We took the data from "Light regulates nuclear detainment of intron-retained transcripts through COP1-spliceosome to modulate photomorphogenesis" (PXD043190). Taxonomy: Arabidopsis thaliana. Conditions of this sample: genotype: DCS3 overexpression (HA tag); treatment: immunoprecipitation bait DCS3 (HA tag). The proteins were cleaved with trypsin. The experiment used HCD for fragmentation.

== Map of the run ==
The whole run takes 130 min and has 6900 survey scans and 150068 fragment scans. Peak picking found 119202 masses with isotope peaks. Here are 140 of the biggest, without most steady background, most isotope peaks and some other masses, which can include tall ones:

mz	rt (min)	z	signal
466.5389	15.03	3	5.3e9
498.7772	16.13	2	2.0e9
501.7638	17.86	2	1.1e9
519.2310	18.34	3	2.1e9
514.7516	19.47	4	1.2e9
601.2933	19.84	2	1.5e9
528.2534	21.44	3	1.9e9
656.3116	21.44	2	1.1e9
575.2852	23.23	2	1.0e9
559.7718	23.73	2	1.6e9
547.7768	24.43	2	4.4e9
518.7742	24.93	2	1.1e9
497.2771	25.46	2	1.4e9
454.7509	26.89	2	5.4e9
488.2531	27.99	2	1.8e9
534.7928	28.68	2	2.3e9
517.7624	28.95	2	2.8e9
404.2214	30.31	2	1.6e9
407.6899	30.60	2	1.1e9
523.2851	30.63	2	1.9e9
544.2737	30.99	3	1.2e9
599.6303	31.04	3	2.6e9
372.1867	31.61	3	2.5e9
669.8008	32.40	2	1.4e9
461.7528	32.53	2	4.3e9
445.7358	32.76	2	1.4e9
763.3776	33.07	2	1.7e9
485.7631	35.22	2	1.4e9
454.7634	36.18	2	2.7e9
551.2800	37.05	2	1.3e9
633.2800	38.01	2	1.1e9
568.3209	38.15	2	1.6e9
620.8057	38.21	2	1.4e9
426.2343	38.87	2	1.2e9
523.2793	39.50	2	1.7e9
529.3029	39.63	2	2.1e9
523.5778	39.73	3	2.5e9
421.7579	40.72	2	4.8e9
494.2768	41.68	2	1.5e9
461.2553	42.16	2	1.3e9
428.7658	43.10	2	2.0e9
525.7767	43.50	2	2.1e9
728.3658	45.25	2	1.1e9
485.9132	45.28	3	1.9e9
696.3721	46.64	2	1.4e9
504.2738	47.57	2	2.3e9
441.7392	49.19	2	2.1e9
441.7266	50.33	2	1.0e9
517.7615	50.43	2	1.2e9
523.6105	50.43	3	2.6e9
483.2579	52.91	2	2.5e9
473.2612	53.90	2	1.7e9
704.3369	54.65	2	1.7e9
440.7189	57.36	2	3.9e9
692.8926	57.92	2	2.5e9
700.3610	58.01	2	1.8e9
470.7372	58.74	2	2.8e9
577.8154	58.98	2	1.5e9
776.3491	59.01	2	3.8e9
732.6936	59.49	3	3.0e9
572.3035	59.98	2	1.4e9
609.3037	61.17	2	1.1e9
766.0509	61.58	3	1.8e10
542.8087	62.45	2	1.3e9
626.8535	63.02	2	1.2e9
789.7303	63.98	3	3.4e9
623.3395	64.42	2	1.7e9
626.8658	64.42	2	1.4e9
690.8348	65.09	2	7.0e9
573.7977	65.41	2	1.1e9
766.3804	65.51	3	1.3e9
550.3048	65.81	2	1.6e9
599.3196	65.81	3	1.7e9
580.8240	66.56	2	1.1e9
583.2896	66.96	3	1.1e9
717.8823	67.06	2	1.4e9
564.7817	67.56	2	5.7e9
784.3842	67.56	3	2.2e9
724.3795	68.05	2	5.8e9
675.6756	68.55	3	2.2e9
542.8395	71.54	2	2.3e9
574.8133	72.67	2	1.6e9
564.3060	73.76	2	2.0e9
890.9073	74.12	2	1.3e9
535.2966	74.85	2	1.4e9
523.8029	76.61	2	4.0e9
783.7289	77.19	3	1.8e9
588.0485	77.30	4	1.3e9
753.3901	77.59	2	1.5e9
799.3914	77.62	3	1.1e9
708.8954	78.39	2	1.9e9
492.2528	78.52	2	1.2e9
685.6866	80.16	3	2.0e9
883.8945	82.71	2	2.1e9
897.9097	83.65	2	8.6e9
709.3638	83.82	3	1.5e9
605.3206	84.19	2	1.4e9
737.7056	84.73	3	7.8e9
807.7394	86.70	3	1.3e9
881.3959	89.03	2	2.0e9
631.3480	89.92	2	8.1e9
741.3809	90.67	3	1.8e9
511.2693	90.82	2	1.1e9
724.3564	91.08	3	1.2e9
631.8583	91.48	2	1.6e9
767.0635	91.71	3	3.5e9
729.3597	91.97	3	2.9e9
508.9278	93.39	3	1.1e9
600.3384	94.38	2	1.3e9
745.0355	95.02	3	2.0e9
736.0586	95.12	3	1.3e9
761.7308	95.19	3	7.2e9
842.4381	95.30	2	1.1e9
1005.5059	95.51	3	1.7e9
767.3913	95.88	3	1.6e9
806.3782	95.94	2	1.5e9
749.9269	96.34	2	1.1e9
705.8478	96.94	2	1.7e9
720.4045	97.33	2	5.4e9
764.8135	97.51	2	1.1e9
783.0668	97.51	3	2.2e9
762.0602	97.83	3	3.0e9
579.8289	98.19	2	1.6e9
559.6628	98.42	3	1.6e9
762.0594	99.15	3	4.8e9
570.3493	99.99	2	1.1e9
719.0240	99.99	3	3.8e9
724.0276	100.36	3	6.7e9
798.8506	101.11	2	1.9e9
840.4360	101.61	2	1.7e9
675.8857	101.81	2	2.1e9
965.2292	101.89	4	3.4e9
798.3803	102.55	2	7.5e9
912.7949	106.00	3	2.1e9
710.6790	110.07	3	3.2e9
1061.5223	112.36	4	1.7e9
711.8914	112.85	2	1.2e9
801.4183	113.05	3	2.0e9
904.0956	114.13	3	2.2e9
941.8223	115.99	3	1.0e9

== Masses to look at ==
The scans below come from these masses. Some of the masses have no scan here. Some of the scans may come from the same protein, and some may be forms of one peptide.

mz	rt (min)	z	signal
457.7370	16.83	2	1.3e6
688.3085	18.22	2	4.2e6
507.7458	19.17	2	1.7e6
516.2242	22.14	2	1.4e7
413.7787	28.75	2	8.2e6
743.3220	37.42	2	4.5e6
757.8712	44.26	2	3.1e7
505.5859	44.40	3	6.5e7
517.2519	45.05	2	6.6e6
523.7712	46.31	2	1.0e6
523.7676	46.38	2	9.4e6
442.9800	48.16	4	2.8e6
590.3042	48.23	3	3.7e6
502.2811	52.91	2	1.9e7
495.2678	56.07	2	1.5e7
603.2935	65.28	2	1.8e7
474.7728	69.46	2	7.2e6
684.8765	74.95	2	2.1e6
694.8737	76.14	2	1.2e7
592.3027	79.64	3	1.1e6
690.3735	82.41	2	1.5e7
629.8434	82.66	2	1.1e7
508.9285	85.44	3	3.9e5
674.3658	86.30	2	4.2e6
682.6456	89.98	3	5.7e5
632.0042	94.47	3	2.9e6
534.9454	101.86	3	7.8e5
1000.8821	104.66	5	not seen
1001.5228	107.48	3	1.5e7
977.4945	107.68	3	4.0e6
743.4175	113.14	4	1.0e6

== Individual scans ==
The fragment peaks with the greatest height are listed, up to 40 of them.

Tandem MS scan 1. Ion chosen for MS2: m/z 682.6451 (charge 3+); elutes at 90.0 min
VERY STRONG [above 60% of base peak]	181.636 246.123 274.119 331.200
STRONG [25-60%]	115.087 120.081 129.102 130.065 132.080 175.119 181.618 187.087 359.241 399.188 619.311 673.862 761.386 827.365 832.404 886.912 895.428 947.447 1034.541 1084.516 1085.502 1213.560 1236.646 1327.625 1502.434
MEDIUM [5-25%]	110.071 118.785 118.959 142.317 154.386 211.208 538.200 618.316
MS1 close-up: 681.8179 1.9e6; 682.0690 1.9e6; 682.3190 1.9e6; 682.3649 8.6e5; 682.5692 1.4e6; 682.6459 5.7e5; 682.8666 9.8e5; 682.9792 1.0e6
Explained peaks: 175.119 (y_1 +R) | 359.241 (y_3 +AL) | 761.386 (y_7) | 832.404 (y_8 +A) | 947.447 (y_9 +D) | 1084.516 (y_10 +H) | 1213.560 (y_11 +E) | 886.912 (y_16²⁺) | 274.119 (b_2 +SW) | 246.123 (a_2) | 110.071 (imm H)
Best hit: SWTDMVLEHDATGEDALR
Probability: 0.90

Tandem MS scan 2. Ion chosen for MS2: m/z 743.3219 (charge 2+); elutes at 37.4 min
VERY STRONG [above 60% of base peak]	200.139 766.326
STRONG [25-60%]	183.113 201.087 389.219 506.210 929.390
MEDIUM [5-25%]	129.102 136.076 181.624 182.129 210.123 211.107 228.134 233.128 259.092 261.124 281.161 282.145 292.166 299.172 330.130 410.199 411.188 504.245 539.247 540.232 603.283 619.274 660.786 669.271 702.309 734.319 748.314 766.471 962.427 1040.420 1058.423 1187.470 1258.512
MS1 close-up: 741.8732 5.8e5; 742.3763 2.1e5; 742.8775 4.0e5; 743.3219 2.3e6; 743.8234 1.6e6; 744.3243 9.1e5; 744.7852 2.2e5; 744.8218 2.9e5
Explained peaks: 506.210 (y_4) | 669.271 (y_5 +Y) | 766.326 (y_6 +P) | 929.390 (y_7 +Y) | 1058.423 (y_8 +E) | 1187.470 (y_9 +E) | 1258.512 (y_10 +A) | 228.134 (b_2 +QV) | 299.172 (b_3 +A) | 748.314 (y_6-H2O) | 1040.420 (y_8-H2O) | 210.123 (b_2-H2O) | 211.107 (b_2-NH3) | 281.161 (b_3-H2O) | 282.145 (b_3-NH3) | 410.199 (b_4-H2O) | 411.188 (b_4-NH3) | 539.247 (b_5-H2O) | 540.232 (b_5-NH3) | 702.309 (b_6-H2O) | 962.427 (b_8-H2O) | 603.283 (b_10-H2O²⁺) | 660.786 (b_11-H2O²⁺) | 200.139 (a_2) | 734.319 (parent-H2O²⁺) | 201.087 (int AE) | 233.128 (int YP-CO) | 259.092 (int EE) | 261.124 (int YP) | 292.166 (int YK) | 330.130 (int AEE) | 389.219 (int PYK) | 504.245 (int PYKD) | 619.274 (int PYKDD) | 136.076 (imm Y)
Best hit: QVAEEYPYKDDE
Probability: 0.99

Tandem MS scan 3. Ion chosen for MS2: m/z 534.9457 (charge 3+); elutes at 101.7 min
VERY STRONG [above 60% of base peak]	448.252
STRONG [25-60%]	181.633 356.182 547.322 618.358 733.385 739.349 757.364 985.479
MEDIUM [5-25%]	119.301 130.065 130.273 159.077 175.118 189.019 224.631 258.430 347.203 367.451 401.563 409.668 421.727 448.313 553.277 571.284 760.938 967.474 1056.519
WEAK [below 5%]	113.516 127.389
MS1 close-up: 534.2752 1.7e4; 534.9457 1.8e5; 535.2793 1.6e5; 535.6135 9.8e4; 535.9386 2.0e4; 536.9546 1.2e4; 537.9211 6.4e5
Explained peaks: 175.118 (y_1 +R) | 347.203 (y_3 +TA) | 448.252 (y_4 +T) | 224.631 (y_4²⁺) | 547.322 (y_5 +V) | 618.358 (y_6 +A) | 733.385 (y_7 +D) | 571.284 (b_5) | 757.364 (b_6 +W) | 985.479 (b_8 +LD) | 1056.519 (b_9 +A) | 553.277 (b_5-H2O) | 739.349 (b_6-H2O) | 967.474 (b_8-H2O) | 159.077 (a_2)
Best hit: EGLRDWLDAVTTAR
Probability: 0.99

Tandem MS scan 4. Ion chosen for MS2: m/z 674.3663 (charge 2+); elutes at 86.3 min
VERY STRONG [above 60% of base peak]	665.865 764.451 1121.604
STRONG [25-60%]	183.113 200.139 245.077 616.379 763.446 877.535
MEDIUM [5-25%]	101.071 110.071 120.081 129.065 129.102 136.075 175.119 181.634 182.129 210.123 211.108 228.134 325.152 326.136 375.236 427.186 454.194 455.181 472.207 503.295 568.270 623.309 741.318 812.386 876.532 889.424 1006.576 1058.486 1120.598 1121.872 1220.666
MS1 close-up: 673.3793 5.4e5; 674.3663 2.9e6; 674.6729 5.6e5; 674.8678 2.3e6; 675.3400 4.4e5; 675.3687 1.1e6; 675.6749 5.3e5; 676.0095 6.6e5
Explained peaks: 175.119 (y_1 +R) | 375.236 (y_3 +SI) | 503.295 (y_4 +Q) | 616.379 (y_5 +I) | 763.446 (y_6 +F) | 876.532 (y_7 +I) | 1120.598 (y_9 +DE) | 228.134 (b_2 +QV) | 472.207 (b_4 +DE) | 210.123 (b_2-H2O) | 211.108 (b_2-NH3) | 325.152 (b_3-H2O) | 326.136 (b_3-NH3) | 454.194 (b_4-H2O) | 455.181 (b_4-NH3) | 101.071 (a_1) | 200.139 (a_2) | 245.077 (int DE) | 120.081 (imm F)
Best hit: QVDEIFIQSIR
Probability: 0.99

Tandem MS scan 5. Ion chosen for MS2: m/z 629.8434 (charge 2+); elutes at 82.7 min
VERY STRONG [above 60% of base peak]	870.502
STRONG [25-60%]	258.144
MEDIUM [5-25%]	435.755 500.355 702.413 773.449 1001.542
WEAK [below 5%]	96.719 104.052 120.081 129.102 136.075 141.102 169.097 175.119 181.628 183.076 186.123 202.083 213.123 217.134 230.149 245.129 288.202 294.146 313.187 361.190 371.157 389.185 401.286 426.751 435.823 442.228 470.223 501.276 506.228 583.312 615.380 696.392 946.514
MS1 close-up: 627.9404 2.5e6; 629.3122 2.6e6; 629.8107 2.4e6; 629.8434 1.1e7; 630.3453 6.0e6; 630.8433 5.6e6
Explained peaks: 175.119 (y_1 +R) | 288.202 (y_2 +I) | 401.286 (y_3 +L) | 500.355 (y_4 +V) | 615.380 (y_5 +D) | 702.413 (y_6 +S) | 773.449 (y_7 +A) | 870.502 (y_8 +P) | 435.755 (y_8²⁺) | 1001.542 (y_9 +M) | 501.276 (y_9²⁺) | 258.144 (b_3 +SGL) | 389.185 (b_4 +M) | 426.751 (y_8-H2O²⁺) | 230.149 (a_3) | 361.190 (a_4) | 141.102 (int PA-CO) | 169.097 (int PA) | 217.134 (int LM-CO) | 245.129 (int LM) | 371.157 (int PASD) | 470.223 (int PASDV) | 583.312 (int PASDVL) | 104.052 (imm M)
Best hit: SGLMPASDVLIR
Probability: 0.99

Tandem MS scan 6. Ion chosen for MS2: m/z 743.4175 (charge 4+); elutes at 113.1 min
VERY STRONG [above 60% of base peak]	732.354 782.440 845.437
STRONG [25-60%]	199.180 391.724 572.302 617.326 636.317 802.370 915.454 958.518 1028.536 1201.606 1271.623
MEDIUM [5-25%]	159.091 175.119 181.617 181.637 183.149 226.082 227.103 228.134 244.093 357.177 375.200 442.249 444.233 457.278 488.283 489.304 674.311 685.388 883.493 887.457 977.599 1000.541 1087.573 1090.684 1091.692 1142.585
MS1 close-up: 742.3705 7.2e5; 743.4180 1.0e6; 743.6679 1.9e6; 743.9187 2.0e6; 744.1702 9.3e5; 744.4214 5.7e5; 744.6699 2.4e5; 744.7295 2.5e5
Explained peaks: 457.278 (y_5) | 572.302 (y_6 +D) | 685.388 (y_7 +L) | 782.440 (y_8 +P) | 391.724 (y_8²⁺) | 883.493 (y_9 +T) | 442.249 (y_9²⁺) | 199.180 (a_2) | 159.091 (imm W)
Best hit: LIPEITKPVLVLWGDQDGLTPLDGPVGK
Probability: 0.60

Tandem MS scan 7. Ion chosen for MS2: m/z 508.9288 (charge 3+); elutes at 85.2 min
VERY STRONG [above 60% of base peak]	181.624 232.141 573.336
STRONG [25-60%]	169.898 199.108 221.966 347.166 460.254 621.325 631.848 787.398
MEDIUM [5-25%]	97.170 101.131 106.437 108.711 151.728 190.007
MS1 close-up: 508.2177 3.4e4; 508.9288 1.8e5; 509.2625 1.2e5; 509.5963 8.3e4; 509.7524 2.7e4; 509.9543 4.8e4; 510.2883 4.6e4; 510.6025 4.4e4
Explained peaks: 232.141 (y_2 +GR) | 347.166 (y_3 +D) | 460.254 (y_4 +L) | 573.336 (y_5 +L) | 199.108 (b_2 +TP) | 621.325 (b_6) | 787.398 (b_8-H2O)
Best hit: TPPPDLPSM(+15.99)LLDGR
Probability: 0.90

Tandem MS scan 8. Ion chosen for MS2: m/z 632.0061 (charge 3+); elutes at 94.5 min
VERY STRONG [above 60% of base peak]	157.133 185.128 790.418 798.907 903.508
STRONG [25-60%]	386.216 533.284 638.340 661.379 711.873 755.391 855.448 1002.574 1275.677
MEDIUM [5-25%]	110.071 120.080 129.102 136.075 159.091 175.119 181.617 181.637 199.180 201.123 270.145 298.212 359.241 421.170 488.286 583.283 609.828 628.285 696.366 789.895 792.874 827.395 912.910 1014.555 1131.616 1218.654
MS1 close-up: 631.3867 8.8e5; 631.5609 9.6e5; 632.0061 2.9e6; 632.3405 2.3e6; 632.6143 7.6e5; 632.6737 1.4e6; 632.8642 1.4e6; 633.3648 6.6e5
Explained peaks: 175.119 (y_1 +R) | 386.216 (y_3 +PN) | 533.284 (y_4 +F) | 661.379 (y_5 +K) | 790.418 (y_6 +E) | 903.508 (y_7 +I) | 1002.574 (y_8 +V) | 1131.616 (y_9 +E) | 1218.654 (y_10 +S) | 609.828 (y_10²⁺) | 1275.677 (y_11 +G) | 638.340 (y_11²⁺) | 711.873 (y_12²⁺ +F) | 755.391 (y_13²⁺ +S) | 798.907 (y_14²⁺ +S) | 855.448 (y_15²⁺ +I) | 185.128 (b_2 +AL) | 298.212 (b_3 +I) | 789.895 (y_14-H2O²⁺) | 157.133 (a_2) | 201.123 (int IS) | 421.170 (int FGSE) | 120.080 (imm F)
Best hit: ALISSFGSEVIEKFPNR
Probability: 0.99

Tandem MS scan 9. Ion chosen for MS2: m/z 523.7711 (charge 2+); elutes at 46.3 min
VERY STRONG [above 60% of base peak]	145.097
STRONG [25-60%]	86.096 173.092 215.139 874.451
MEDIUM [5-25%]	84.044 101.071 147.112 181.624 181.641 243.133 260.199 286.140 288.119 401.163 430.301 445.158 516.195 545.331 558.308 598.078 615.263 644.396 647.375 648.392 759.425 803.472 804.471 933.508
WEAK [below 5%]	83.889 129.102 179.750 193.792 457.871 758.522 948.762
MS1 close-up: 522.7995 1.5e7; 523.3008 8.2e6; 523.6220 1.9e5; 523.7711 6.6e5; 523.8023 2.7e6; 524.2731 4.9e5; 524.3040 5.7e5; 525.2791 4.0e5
Explained peaks: 147.112 (y_1 +K) | 260.199 (y_2 +L) | 430.301 (y_4 +AV) | 545.331 (y_5 +D) | 644.396 (y_6 +V) | 759.425 (y_7 +D) | 874.451 (y_8 +D) | 173.092 (b_2 +TA) | 288.119 (b_3 +D) | 129.102 (y_1-H2O) | 145.097 (a_2) | 286.140 (int VDA) | 401.163 (int ADDV) | 445.158 (int DDVD) | 86.096 (imm L/I)
Best hit: TADDVDAVLK
Probability: 0.99

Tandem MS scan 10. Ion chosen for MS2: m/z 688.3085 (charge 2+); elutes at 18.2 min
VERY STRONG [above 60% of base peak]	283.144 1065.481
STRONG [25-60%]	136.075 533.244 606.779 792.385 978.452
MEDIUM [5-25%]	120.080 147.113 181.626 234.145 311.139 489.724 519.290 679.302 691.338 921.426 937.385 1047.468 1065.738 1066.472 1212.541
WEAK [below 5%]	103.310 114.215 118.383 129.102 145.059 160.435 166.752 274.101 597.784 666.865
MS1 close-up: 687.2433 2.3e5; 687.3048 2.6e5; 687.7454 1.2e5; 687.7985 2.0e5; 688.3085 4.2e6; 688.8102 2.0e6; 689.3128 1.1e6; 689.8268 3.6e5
Explained peaks: 147.113 (y_1 +K) | 234.145 (y_2 +S) | 519.290 (y_4 +RE) | 691.338 (y_6 +GD) | 792.385 (y_7 +T) | 921.426 (y_8 +E) | 978.452 (y_9 +G) | 489.724 (y_9²⁺) | 1065.481 (y_10 +S) | 533.244 (y_10²⁺) | 1212.541 (y_11 +F) | 606.779 (y_11²⁺) | 311.139 (b_2 +YF) | 129.102 (y_1-H2O) | 1047.468 (y_10-H2O) | 283.144 (a_2) | 679.302 (parent-H2O²⁺) | 145.059 (int SG) | 274.101 (int SGE) | 120.080 (imm F) | 136.075 (imm Y)
Best hit: YFSGETGDRESK
Probability: 0.99

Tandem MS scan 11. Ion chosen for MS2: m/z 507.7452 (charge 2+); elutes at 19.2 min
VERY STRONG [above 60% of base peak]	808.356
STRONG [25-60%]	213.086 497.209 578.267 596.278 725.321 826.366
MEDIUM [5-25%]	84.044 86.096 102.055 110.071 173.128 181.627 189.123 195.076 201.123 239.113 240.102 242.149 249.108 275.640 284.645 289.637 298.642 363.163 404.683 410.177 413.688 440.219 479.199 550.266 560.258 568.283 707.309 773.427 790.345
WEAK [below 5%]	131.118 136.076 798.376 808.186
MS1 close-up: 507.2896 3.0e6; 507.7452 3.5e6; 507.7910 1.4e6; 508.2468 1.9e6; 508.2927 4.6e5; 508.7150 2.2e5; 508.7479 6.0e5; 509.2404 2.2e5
Explained peaks: 189.123 (y_2 +VA) | 239.113 (b_2 +HT) | 410.177 (b_4 +GN) | 497.209 (b_5 +S) | 249.108 (b_5²⁺) | 596.278 (b_6 +V) | 298.642 (b_6²⁺) | 725.321 (b_7 +E) | 363.163 (b_7²⁺) | 826.366 (b_8 +T) | 413.688 (b_8²⁺) | 479.199 (b_5-H2O) | 240.102 (b_5-H2O²⁺) | 578.267 (b_6-H2O) | 289.637 (b_6-H2O²⁺) | 707.309 (b_7-H2O) | 808.356 (b_8-H2O) | 404.683 (b_8-H2O²⁺) | 568.283 (a_6) | 798.376 (a_8) | 173.128 (int TV-CO) | 201.123 (int TV) | 84.044 (imm E-H2O) | 102.055 (imm E) | 110.071 (imm H)
Best hit: HTGNSVETVA
Probability: 0.99

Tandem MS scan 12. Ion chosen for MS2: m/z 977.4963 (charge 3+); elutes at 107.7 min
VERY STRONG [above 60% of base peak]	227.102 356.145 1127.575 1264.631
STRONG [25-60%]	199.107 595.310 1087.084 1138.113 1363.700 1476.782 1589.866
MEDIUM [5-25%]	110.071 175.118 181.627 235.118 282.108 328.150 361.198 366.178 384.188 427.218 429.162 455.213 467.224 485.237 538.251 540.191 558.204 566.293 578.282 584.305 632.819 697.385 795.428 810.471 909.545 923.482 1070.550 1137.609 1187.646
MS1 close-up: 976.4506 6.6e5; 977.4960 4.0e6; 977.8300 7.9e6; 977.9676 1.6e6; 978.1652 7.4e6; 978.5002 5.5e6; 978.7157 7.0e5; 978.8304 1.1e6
Explained peaks: 175.118 (y_1 +R) | 361.198 (y_2 +W) | 595.310 (y_4 +PH) | 795.428 (y_6 +SI) | 923.482 (y_8 +GA) | 1070.550 (y_9 +F) | 1127.575 (y_10 +G) | 1264.631 (y_11 +H) | 632.819 (y_11²⁺) | 1363.700 (y_12 +V) | 1476.782 (y_13 +L) | 1589.866 (y_14 +L) | 1087.084 (y_20²⁺) | 1137.609 (y_21²⁺ +T) | 429.162 (b_4) | 558.204 (b_5 +E) | 578.282 (y_4-NH3) | 282.108 (b_3-H2O) | 540.191 (b_5-H2O) | 199.107 (int TP) | 227.102 (int PE) | 235.118 (int PH) | 356.145 (int PEE) | 384.188 (int PASQ) | 427.218 (int EVTP) | 455.213 (int PEEV) | 485.237 (int PASQT) | 584.305 (int PASQTV) | 110.071 (imm H) | 1138.113 (y_21²⁺ iso1)
Best hit: DSPEEVTPASQTVLLVHGFGASIPHWR
Probability: 0.99

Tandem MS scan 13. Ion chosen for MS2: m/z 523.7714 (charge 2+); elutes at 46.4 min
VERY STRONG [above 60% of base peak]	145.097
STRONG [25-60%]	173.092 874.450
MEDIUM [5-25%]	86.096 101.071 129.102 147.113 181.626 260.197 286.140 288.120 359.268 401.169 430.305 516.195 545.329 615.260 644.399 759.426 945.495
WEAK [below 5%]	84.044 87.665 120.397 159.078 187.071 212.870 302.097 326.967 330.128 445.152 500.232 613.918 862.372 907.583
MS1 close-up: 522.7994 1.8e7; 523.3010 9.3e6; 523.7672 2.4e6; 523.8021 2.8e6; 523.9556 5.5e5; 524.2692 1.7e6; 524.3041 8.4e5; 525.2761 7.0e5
Same precursor as scan 9 and at about the same time. The peaks in common include scan 9's b_3, y_1, y_2, y_4, y_5, y_6, y_7 and y_8.
Explained peaks: 147.113 (y_1 +K) | 260.197 (y_2 +L) | 359.268 (y_3 +V) | 430.305 (y_4 +A) | 545.329 (y_5 +D) | 644.399 (y_6 +V) | 759.426 (y_7 +D) | 874.450 (y_8 +D) | 945.495 (y_9 +A) | 173.092 (b_2 +TA) | 288.120 (b_3 +D) | 129.102 (y_1-H2O) | 145.097 (a_2) | 159.078 (int AD-CO) | 187.071 (int AD) | 286.140 (int VDA) | 302.097 (int ADD) | 330.128 (int DDV) | 401.169 (int ADDV) | 86.096 (imm L/I)
Best hit: TADDVDAVLK
Probability: 0.99

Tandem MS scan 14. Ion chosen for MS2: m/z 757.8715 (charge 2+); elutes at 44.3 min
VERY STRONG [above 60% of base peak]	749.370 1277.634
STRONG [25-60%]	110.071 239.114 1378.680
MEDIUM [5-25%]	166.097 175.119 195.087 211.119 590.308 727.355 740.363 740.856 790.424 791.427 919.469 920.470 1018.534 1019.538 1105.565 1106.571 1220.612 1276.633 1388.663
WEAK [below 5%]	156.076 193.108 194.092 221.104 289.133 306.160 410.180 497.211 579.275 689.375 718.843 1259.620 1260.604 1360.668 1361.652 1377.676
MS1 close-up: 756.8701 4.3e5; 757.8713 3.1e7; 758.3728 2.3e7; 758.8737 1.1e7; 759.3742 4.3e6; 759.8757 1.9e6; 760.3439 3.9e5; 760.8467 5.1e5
Against scan 11, this peptide measures about 500.25 Da heavier. Recurring here: scan 11's b_2, b_4 and b_5. Moved by the same mass: scan 11's y_2 to 689.375 (y_6 here).
Explained peaks: 175.119 (y_1 +R) | 306.160 (y_2 +M) | 590.308 (y_5 +ANV) | 689.375 (y_6 +V) | 790.424 (y_7 +T) | 919.469 (y_8 +E) | 1018.534 (y_9 +V) | 1105.565 (y_10 +S) | 1276.633 (y_12 +GN) | 1377.676 (y_13 +T) | 239.114 (b_2 +HT) | 410.180 (b_4 +GN) | 497.211 (b_5 +S) | 289.133 (y_2-NH3) | 221.104 (b_2-H2O) | 211.119 (a_2) | 110.071 (imm H)
Best hit: HTGNSVETVANVMR
Probability: 0.99

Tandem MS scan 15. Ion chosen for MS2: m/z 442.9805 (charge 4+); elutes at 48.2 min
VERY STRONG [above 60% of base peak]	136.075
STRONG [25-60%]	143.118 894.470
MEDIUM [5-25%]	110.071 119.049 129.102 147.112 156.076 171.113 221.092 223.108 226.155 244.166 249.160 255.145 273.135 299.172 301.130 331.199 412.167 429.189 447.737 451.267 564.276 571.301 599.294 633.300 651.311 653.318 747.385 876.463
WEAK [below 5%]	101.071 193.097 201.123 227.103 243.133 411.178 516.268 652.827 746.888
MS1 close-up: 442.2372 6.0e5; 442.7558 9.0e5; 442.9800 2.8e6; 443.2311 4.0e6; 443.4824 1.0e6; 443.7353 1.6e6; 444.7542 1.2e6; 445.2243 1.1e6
Explained peaks: 147.112 (y_1 +K) | 244.166 (y_2 +P) | 331.199 (y_3 +S) | 894.470 (y_8) | 447.737 (y_8²⁺) | 516.268 (y_9²⁺ +H) | 746.888 (y_13²⁺) | 129.102 (y_1-H2O) | 226.155 (y_2-H2O) | 876.463 (y_8-H2O) | 652.827 (y_11-H2O²⁺) | 653.318 (y_11-NH3²⁺) | 249.160 (a_2) | 143.118 (int GL-CO) | 171.113 (int GL) | 193.097 (int YG-CO) | 201.123 (int VT) | 221.092 (int YG) | 227.103 (int PE) | 273.135 (int YH-CO) | 299.172 (int GLQ) | 301.130 (int YH) | 429.189 (int QYH) | 564.276 (int PEVTH) | 651.311 (int PEVTHS) | 101.071 (imm Q) | 110.071 (imm H) | 136.075 (imm Y) | 747.385 (y_13²⁺ iso1)
Best hit: IYGLQYHPEVTHSPK
Probability: 0.90

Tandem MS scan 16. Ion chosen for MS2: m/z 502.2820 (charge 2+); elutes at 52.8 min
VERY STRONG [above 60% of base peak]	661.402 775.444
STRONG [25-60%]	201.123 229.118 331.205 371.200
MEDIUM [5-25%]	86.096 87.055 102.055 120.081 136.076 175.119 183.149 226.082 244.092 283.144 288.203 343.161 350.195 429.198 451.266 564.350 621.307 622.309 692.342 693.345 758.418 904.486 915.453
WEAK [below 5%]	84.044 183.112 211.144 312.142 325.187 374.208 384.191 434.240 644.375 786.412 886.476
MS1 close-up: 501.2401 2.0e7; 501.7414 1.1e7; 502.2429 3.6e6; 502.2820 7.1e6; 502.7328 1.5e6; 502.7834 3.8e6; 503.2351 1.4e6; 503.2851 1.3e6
Explained peaks: 175.119 (y_1 +R) | 288.203 (y_2 +L) | 451.266 (y_3 +Y) | 564.350 (y_4 +I) | 661.402 (y_5 +P) | 331.205 (y_5²⁺) | 775.444 (y_6 +N) | 904.486 (y_7 +E) | 229.118 (b_2 +VE) | 343.161 (b_3 +N) | 434.240 (y_3-NH3) | 644.375 (y_5-NH3) | 758.418 (y_6-NH3) | 886.476 (y_7-H2O) | 201.123 (a_2) | 183.149 (int PI-CO) | 211.144 (int PI) | 226.082 (int EN-H2O) | 244.092 (int EN) | 325.187 (int NPI) | 374.208 (int PIY) | 84.044 (imm E-H2O) | 86.096 (imm L/I) | 87.055 (imm N) | 102.055 (imm E) | 136.076 (imm Y)
Best hit: VENPIYLR
Probability: 0.99

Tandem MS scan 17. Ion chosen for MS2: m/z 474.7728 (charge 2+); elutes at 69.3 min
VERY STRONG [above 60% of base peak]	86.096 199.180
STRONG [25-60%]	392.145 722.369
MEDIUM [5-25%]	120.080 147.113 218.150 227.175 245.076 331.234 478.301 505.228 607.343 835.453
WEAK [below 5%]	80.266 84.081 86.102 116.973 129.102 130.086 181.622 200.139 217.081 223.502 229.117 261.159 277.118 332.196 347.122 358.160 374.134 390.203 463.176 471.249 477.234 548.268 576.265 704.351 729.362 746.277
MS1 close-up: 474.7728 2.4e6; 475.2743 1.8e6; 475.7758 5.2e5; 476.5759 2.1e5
Explained peaks: 147.113 (y_1 +K) | 218.150 (y_2 +A) | 331.234 (y_3 +L) | 478.301 (y_4 +F) | 607.343 (y_5 +E) | 722.369 (y_6 +D) | 835.453 (y_7 +I) | 227.175 (b_2 +LI) | 471.249 (b_4 +DE) | 129.102 (y_1-H2O) | 130.086 (y_1-NH3) | 200.139 (y_2-H2O) | 199.180 (a_2) | 217.081 (int DE-CO) | 229.117 (int ID) | 245.076 (int DE) | 261.159 (int FL) | 277.118 (int EF) | 332.196 (int FLA) | 358.160 (int IDE) | 374.134 (int DEF-H2O) | 390.203 (int EFL) | 392.145 (int DEF) | 505.228 (int IDEF) | 84.081 (imm K-NH3) | 86.096 (imm L/I) | 120.080 (imm F)
Best hit: LIDEFLAK
Probability: 0.99

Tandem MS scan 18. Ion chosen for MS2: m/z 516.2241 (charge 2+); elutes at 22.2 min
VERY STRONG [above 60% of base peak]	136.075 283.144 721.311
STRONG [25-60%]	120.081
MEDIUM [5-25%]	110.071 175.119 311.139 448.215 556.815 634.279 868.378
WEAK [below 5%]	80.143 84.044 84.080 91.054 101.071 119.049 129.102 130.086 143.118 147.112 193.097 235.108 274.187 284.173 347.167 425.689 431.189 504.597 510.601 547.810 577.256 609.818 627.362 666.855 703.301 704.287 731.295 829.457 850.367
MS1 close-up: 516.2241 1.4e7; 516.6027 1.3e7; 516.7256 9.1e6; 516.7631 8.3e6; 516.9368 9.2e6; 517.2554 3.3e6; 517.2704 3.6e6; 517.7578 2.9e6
Compared with scan 10, this peptide measures about 344.17 Da lighter. Shared peaks include that scan's b_2. Shifted by that mass: scan 10's y_4 to 175.119 (y_1 here), y_6 to 347.167 (y_3 here), y_7 to 448.215 (y_4 here), y_8 to 577.256 (y_5 here), y_9 to 634.279 (y_6 here).
Explained peaks: 175.119 (y_1 +R) | 347.167 (y_3 +GD) | 448.215 (y_4 +T) | 577.256 (y_5 +E) | 634.279 (y_6 +G) | 721.311 (y_7 +S) | 868.378 (y_8 +F) | 311.139 (b_2 +YF) | 431.189 (y_4-NH3) | 703.301 (y_7-H2O) | 704.287 (y_7-NH3) | 850.367 (y_8-H2O) | 425.689 (y_8-H2O²⁺) | 283.144 (a_2) | 235.108 (int FS) | 84.044 (imm E-H2O) | 120.081 (imm F) | 136.075 (imm Y)
Best hit: YFSGETGDR
Probability: 0.99

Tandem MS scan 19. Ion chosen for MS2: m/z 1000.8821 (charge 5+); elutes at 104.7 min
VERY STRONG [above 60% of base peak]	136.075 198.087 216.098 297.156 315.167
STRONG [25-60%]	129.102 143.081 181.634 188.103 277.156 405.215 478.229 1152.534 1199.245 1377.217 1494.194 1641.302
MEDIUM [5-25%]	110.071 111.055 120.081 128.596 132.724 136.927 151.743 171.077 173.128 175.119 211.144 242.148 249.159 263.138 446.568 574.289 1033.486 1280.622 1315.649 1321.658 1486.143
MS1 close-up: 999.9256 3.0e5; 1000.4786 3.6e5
Explained peaks: none made
Best hit: no confident match

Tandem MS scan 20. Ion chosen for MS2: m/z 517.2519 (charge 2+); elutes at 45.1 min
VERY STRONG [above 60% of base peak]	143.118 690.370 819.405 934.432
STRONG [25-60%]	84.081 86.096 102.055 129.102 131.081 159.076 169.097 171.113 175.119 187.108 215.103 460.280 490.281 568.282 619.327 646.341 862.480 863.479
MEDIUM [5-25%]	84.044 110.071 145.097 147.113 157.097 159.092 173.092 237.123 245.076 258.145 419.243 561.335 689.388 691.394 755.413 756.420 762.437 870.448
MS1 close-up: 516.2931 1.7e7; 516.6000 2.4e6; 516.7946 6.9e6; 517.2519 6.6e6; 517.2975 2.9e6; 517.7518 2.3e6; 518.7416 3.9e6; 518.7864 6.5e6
Explained peaks: 175.119 (y_1 +R) | 419.243 (y_3 +LM) | 490.281 (y_4 +A) | 619.327 (y_5 +E) | 819.405 (y_7 +EA) | 934.432 (y_8 +D) | 215.103 (b_2 +VD) | 187.108 (a_2) | 84.044 (imm E-H2O) | 86.096 (imm L/I) | 102.055 (imm E)
Best hit: VDEAEALMR
Probability: 0.99

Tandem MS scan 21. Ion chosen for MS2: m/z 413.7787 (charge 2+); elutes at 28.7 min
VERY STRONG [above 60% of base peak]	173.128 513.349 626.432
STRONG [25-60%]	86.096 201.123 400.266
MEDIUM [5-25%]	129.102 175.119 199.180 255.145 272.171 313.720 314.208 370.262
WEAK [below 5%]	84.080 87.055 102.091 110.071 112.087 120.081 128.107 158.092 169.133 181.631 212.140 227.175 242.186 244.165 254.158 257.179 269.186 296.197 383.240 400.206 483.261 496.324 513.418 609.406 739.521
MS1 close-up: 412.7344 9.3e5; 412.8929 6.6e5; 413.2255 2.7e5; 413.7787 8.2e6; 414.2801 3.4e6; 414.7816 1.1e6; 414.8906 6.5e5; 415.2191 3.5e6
Explained peaks: 175.119 (y_1 +R) | 272.171 (y_2 +P) | 400.266 (y_3 +K) | 513.349 (y_4 +L) | 257.179 (y_4²⁺) | 626.432 (y_5 +L) | 313.720 (y_5²⁺) | 739.521 (y_6 +L) | 370.262 (y_6²⁺) | 201.123 (b_2 +SL) | 314.208 (b_3 +L) | 158.092 (y_1-NH3) | 255.145 (y_2-NH3) | 383.240 (y_3-NH3) | 496.324 (y_4-NH3) | 609.406 (y_5-NH3) | 296.197 (b_3-H2O) | 173.128 (a_2) | 199.180 (int LL-CO) | 227.175 (int LL) | 242.186 (int LK) | 84.080 (imm K-NH3) | 86.096 (imm L/I) | 112.087 (imm R-NH3)
Best hit: SLLLKPR
Probability: 0.98

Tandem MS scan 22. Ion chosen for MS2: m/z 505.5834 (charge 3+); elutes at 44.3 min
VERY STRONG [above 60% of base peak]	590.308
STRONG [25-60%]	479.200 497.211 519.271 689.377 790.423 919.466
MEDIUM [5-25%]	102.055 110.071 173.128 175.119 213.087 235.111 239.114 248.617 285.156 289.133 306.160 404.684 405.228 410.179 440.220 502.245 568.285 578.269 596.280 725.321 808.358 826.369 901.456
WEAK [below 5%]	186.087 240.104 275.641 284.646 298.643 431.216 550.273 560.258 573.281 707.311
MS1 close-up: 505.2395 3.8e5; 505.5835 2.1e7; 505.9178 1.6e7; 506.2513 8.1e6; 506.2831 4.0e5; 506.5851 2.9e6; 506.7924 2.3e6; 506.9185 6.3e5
Same neutral mass as scan 14, at another charge and at about the same time. The peaks in common include scan 14's b_4, b_5, y_1, y_2, y_5, y_6, y_7 and y_8.
Explained peaks: 175.119 (y_1 +R) | 306.160 (y_2 +M) | 405.228 (y_3 +V) | 519.271 (y_4 +N) | 590.308 (y_5 +A) | 689.377 (y_6 +V) | 790.423 (y_7 +T) | 919.466 (y_8 +E) | 239.114 (b_2 +HT) | 410.179 (b_4 +GN) | 497.211 (b_5 +S) | 596.280 (b_6 +V) | 298.643 (b_6²⁺) | 725.321 (b_7 +E) | 826.369 (b_8 +T) | 289.133 (y_2-NH3) | 502.245 (y_4-NH3) | 573.281 (y_5-NH3) | 901.456 (y_8-H2O) | 479.200 (b_5-H2O) | 240.104 (b_5-H2O²⁺) | 578.269 (b_6-H2O) | 707.311 (b_7-H2O) | 808.358 (b_8-H2O) | 404.684 (b_8-H2O²⁺) | 568.285 (a_6) | 186.087 (int AN) | 285.156 (int VAN) | 102.055 (imm E) | 110.071 (imm H)
Best hit: HTGNSVETVANVMR
Probability: 0.99

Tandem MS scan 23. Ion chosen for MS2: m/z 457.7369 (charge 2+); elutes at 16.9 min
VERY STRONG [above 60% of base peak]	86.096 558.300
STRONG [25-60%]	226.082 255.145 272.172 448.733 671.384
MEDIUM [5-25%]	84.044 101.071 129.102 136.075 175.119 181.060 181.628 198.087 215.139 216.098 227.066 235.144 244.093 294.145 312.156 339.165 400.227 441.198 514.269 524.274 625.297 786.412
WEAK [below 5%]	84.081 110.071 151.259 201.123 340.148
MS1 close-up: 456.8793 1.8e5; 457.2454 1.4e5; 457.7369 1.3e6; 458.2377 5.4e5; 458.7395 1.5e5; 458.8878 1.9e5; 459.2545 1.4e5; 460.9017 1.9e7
Explained peaks: 175.119 (y_1 +R) | 272.172 (y_2 +P) | 400.227 (y_3 +Q) | 558.300 (y_5 +TG) | 671.384 (y_6 +I) | 786.412 (y_7 +D) | 244.093 (b_2 +QD) | 255.145 (y_2-NH3) | 226.082 (b_2-H2O) | 227.066 (b_2-NH3) | 339.165 (b_3-H2O) | 340.148 (b_3-NH3) | 441.198 (b_4-NH3) | 625.297 (b_6-H2O) | 101.071 (a_1) | 216.098 (a_2) | 448.733 (parent-H2O²⁺) | 215.139 (int IT) | 84.044 (imm Q-NH3) | 86.096 (imm L/I)
Best hit: QDITGQPR
Probability: 0.99

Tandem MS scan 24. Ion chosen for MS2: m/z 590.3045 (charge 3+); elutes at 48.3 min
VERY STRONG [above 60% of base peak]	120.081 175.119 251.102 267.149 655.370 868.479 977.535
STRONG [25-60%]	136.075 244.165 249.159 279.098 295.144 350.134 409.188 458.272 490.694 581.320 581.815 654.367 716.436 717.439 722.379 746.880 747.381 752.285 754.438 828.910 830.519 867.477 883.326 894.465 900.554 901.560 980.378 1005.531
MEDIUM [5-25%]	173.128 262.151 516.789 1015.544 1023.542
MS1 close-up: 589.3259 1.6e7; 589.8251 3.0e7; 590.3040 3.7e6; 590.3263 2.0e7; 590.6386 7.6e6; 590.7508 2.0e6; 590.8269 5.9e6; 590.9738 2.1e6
The same neutral mass as scan 15, in a different charge state and at about the same time. Recurring here: that scan's y_2, y_8 and y_13²⁺.
Explained peaks: 244.165 (y_2 +PK) | 894.465 (y_8) | 746.880 (y_13²⁺) | 249.159 (a_2) | 136.075 (imm Y) | 747.381 (y_13²⁺ iso1)
Best hit: IYGLQYHPEVTHSPK
Probability: 0.60

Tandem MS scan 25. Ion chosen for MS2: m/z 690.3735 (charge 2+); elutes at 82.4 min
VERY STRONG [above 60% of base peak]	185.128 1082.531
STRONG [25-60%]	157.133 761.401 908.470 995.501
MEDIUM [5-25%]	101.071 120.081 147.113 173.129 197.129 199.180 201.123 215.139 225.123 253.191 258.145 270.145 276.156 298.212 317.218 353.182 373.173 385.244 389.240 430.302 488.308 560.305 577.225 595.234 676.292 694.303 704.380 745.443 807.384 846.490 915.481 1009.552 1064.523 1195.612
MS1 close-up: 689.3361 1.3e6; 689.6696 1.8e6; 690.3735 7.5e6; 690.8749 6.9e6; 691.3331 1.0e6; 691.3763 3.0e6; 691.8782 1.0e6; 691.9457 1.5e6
Compared with scan 8, the neutral mass is about 514.26 Da lighter. Recurring here: that scan's b_2 and b_3. Shifted by that mass: that scan's y_5 to 147.113 (y_1 here), y_6 to 276.156 (y_2 here), y_7 to 389.240 (y_3 here), y_8 to 488.308 (y_4 here), y_10 to 704.380 (y_6 here).
Explained peaks: 147.113 (y_1 +K) | 276.156 (y_2 +E) | 389.240 (y_3 +I) | 488.308 (y_4 +V) | 704.380 (y_6 +SE) | 761.401 (y_7 +G) | 908.470 (y_8 +F) | 995.501 (y_9 +S) | 1082.531 (y_10 +S) | 1195.612 (y_11 +I) | 185.128 (b_2 +AL) | 298.212 (b_3 +I) | 385.244 (b_4 +S) | 258.145 (y_2-H2O) | 1064.523 (y_10-H2O) | 157.133 (a_2) | 173.129 (int IS-CO) | 201.123 (int IS) | 373.173 (int GSEV) | 120.081 (imm F)
Best hit: ALISSFGSEVIEK
Probability: 0.99

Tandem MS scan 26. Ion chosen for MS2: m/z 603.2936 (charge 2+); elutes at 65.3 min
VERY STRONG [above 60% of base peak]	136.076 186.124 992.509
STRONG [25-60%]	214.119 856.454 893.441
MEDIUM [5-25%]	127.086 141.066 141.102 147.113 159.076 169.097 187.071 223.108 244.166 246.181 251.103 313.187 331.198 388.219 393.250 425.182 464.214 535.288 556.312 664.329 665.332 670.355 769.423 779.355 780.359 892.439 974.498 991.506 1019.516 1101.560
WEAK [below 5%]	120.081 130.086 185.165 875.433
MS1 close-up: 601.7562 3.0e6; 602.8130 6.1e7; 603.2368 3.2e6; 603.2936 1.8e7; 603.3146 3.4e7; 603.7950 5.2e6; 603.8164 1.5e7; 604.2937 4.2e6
Explained peaks: 147.113 (y_1 +K) | 246.181 (y_2 +V) | 393.250 (y_3 +F) | 556.312 (y_4 +Y) | 670.355 (y_5 +N) | 769.423 (y_6 +V) | 856.454 (y_7 +S) | 1019.516 (y_8 +Y) | 187.071 (b_2 +GE) | 130.086 (y_1-NH3) | 159.076 (a_2) | 425.182 (int NYF) | 464.214 (int YSVN) | 120.081 (imm F) | 136.076 (imm Y)
Best hit: GEYSVNYFVK
Probability: 0.99
Probably mixed in: NVVLDEFGSPK/2 at m/z 602.81, with 214.119 (b_2) | 244.166 (y_2) | 313.187 (b_3) | 331.198 (y_3) | 388.219 (y_4) | 535.288 (y_5) | 664.329 (y_6) | 779.355 (y_7) | 892.439 (y_8) | 991.506 (y_9)

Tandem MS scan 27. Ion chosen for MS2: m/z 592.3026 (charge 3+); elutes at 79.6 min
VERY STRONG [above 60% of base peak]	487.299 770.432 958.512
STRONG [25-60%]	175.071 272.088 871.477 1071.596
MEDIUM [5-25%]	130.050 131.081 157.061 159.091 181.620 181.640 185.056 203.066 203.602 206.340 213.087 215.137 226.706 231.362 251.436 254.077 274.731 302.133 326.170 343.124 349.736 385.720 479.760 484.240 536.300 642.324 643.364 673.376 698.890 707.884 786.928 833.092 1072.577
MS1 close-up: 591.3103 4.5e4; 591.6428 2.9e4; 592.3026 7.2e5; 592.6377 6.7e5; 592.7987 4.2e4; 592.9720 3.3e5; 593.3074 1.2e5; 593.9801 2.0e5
Explained peaks: 487.299 (y_4) | 673.376 (y_5 +W) | 770.432 (y_6 +P) | 385.720 (y_6²⁺) | 871.477 (y_7 +T) | 958.512 (y_8 +S) | 479.760 (y_8²⁺) | 1071.596 (y_9 +L) | 536.300 (y_9²⁺) | 643.364 (y_11²⁺ +TL) | 707.884 (y_12²⁺ +E) | 786.928 (y_14²⁺ +SA) | 203.066 (b_2 +DS) | 698.890 (y_12-H2O²⁺) | 185.056 (b_2-H2O) | 272.088 (b_3-H2O) | 343.124 (b_4-H2O) | 175.071 (a_2) | 215.137 (int TL) | 302.133 (int AET) | 159.091 (imm W)
Best hit: DSSAETLLSTPWPSRK
Probability: 0.99

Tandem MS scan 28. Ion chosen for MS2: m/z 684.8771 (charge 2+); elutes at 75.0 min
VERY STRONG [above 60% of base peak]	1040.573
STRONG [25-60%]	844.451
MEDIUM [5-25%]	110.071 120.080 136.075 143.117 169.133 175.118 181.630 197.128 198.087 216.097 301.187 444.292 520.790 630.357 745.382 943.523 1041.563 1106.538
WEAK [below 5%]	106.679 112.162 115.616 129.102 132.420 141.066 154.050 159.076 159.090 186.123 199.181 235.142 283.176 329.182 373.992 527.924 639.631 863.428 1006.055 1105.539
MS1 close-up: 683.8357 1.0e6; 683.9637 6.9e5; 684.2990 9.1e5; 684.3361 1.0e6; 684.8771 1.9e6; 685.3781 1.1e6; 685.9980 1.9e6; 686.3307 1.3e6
Explained peaks: 175.118 (y_1 +R) | 444.292 (y_4 +VVA) | 630.357 (y_6 +AD) | 745.382 (y_7 +D) | 844.451 (y_8 +V) | 943.523 (y_9 +V) | 1040.573 (y_10 +P) | 520.790 (y_10²⁺) | 159.076 (b_2 +AS) | 216.097 (b_3 +G) | 329.182 (b_4 +I) | 141.066 (b_2-H2O) | 198.087 (b_3-H2O) | 301.187 (a_4) | 169.133 (int PV-CO) | 197.128 (int PV)
Best hit: ASGIPVVDADVVAR
Probability: 0.99

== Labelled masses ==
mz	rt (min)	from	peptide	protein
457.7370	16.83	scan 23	QDITGQPR	HSP70-2
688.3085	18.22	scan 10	YFSGETGDRESK	ABCI7
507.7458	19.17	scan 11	HTGNSVETVA	CLPR3
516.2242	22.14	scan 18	YFSGETGDR	ABCI7
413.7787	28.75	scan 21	SLLLKPR	ABCI7 (or a close relative)
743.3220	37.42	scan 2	QVAEEYPYKDDE	TRAPPC3
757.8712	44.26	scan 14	HTGNSVETVANVMR	CLPR3
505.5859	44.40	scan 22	HTGNSVETVANVMR	CLPR3
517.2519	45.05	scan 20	VDEAEALMR	LUC7RL
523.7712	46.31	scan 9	TADDVDAVLK	LPE1
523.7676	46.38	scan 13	TADDVDAVLK	LPE1
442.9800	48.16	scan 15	IYGLQYHPEVTHSPK	GMP synthase [glutamine-hydrolyzing] (Q9CAD1)
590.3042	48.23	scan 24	IYGLQYHPEVTHSPK (uncertain)	GMP synthase [glutamine-hydrolyzing] (Q9CAD1), if the peptide is right
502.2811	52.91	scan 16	VENPIYLR	ABCI7
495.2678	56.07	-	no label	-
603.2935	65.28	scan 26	GEYSVNYFVK	CLD1
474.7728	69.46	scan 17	LIDEFLAK	TRAPPC3
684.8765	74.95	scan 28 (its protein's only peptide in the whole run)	ASGIPVVDADVVAR	COAE (rests on one peptide)
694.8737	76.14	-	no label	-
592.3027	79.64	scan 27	DSSAETLLSTPWPSRK	ABCI7
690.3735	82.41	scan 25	ALISSFGSEVIEK	ABCI7
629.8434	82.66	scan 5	SGLMPASDVLIR	CLPR3
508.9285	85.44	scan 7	TPPPDLPSM(+15.99)LLDGR	CLPR3
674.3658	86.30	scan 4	QVDEIFIQSIR	GMP synthase [glutamine-hydrolyzing] (Q9CAD1)
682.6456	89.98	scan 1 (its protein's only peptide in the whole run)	SWTDMVLEHDATGEDALR	RUS2 (rests on one peptide)
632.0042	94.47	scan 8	ALISSFGSEVIEKFPNR	ABCI7
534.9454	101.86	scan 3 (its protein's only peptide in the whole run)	EGLRDWLDAVTTAR	Haloacid dehalogenase-like hydrolase (HAD) superfamily protein (F4J511) (rests on one peptide)
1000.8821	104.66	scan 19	no label	-
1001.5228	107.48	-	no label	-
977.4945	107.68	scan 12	DSPEEVTPASQTVLLVHGFGASIPHWR	CLD1
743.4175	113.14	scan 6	LIPEITKPVLVLWGDQDGLTPLDGPVGK (uncertain)	CLD1, if the peptide is right

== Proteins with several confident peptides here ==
- Scans 2 and 17: 2 peptides of Trafficking protein particle complex subunit (TRAPPC3, F4K1U5). These scans cover residues 73-80 and 188-199 of its 199 residues.
- Scans 4 and 15: 2 peptides of GMP synthase [glutamine-hydrolyzing] (At1g63660, Q9CAD1). These scans cover residues 174-188 and 435-445 of its 534 residues. Scan 24 may belong here too.
- Scans 5, 7, 11, 14 and 22: 4 peptides of ATP-dependent Clp protease proteolytic subunit-related protein 3, chloroplastic (CLPR3, Q8L770). These scans cover residues 117-130, 241-252 and 270-283 of its 330 residues.
- Scans 8, 10, 16, 18, 21, 25 and 27: 7 peptides of Protein ABCI7, chloroplastic (ABCI7, Q9LQK7). These scans cover residues 72-87, 200-219, 391-397 and 445-461 of its 475 residues. 1 of the peptides could also come from a close relative.
- Scans 12 and 26: 2 peptides of Alpha/beta-Hydrolases superfamily protein (CLD1, F4KBJ3). These scans cover residues 71-107 of its 374 residues. Scan 6 may belong here too.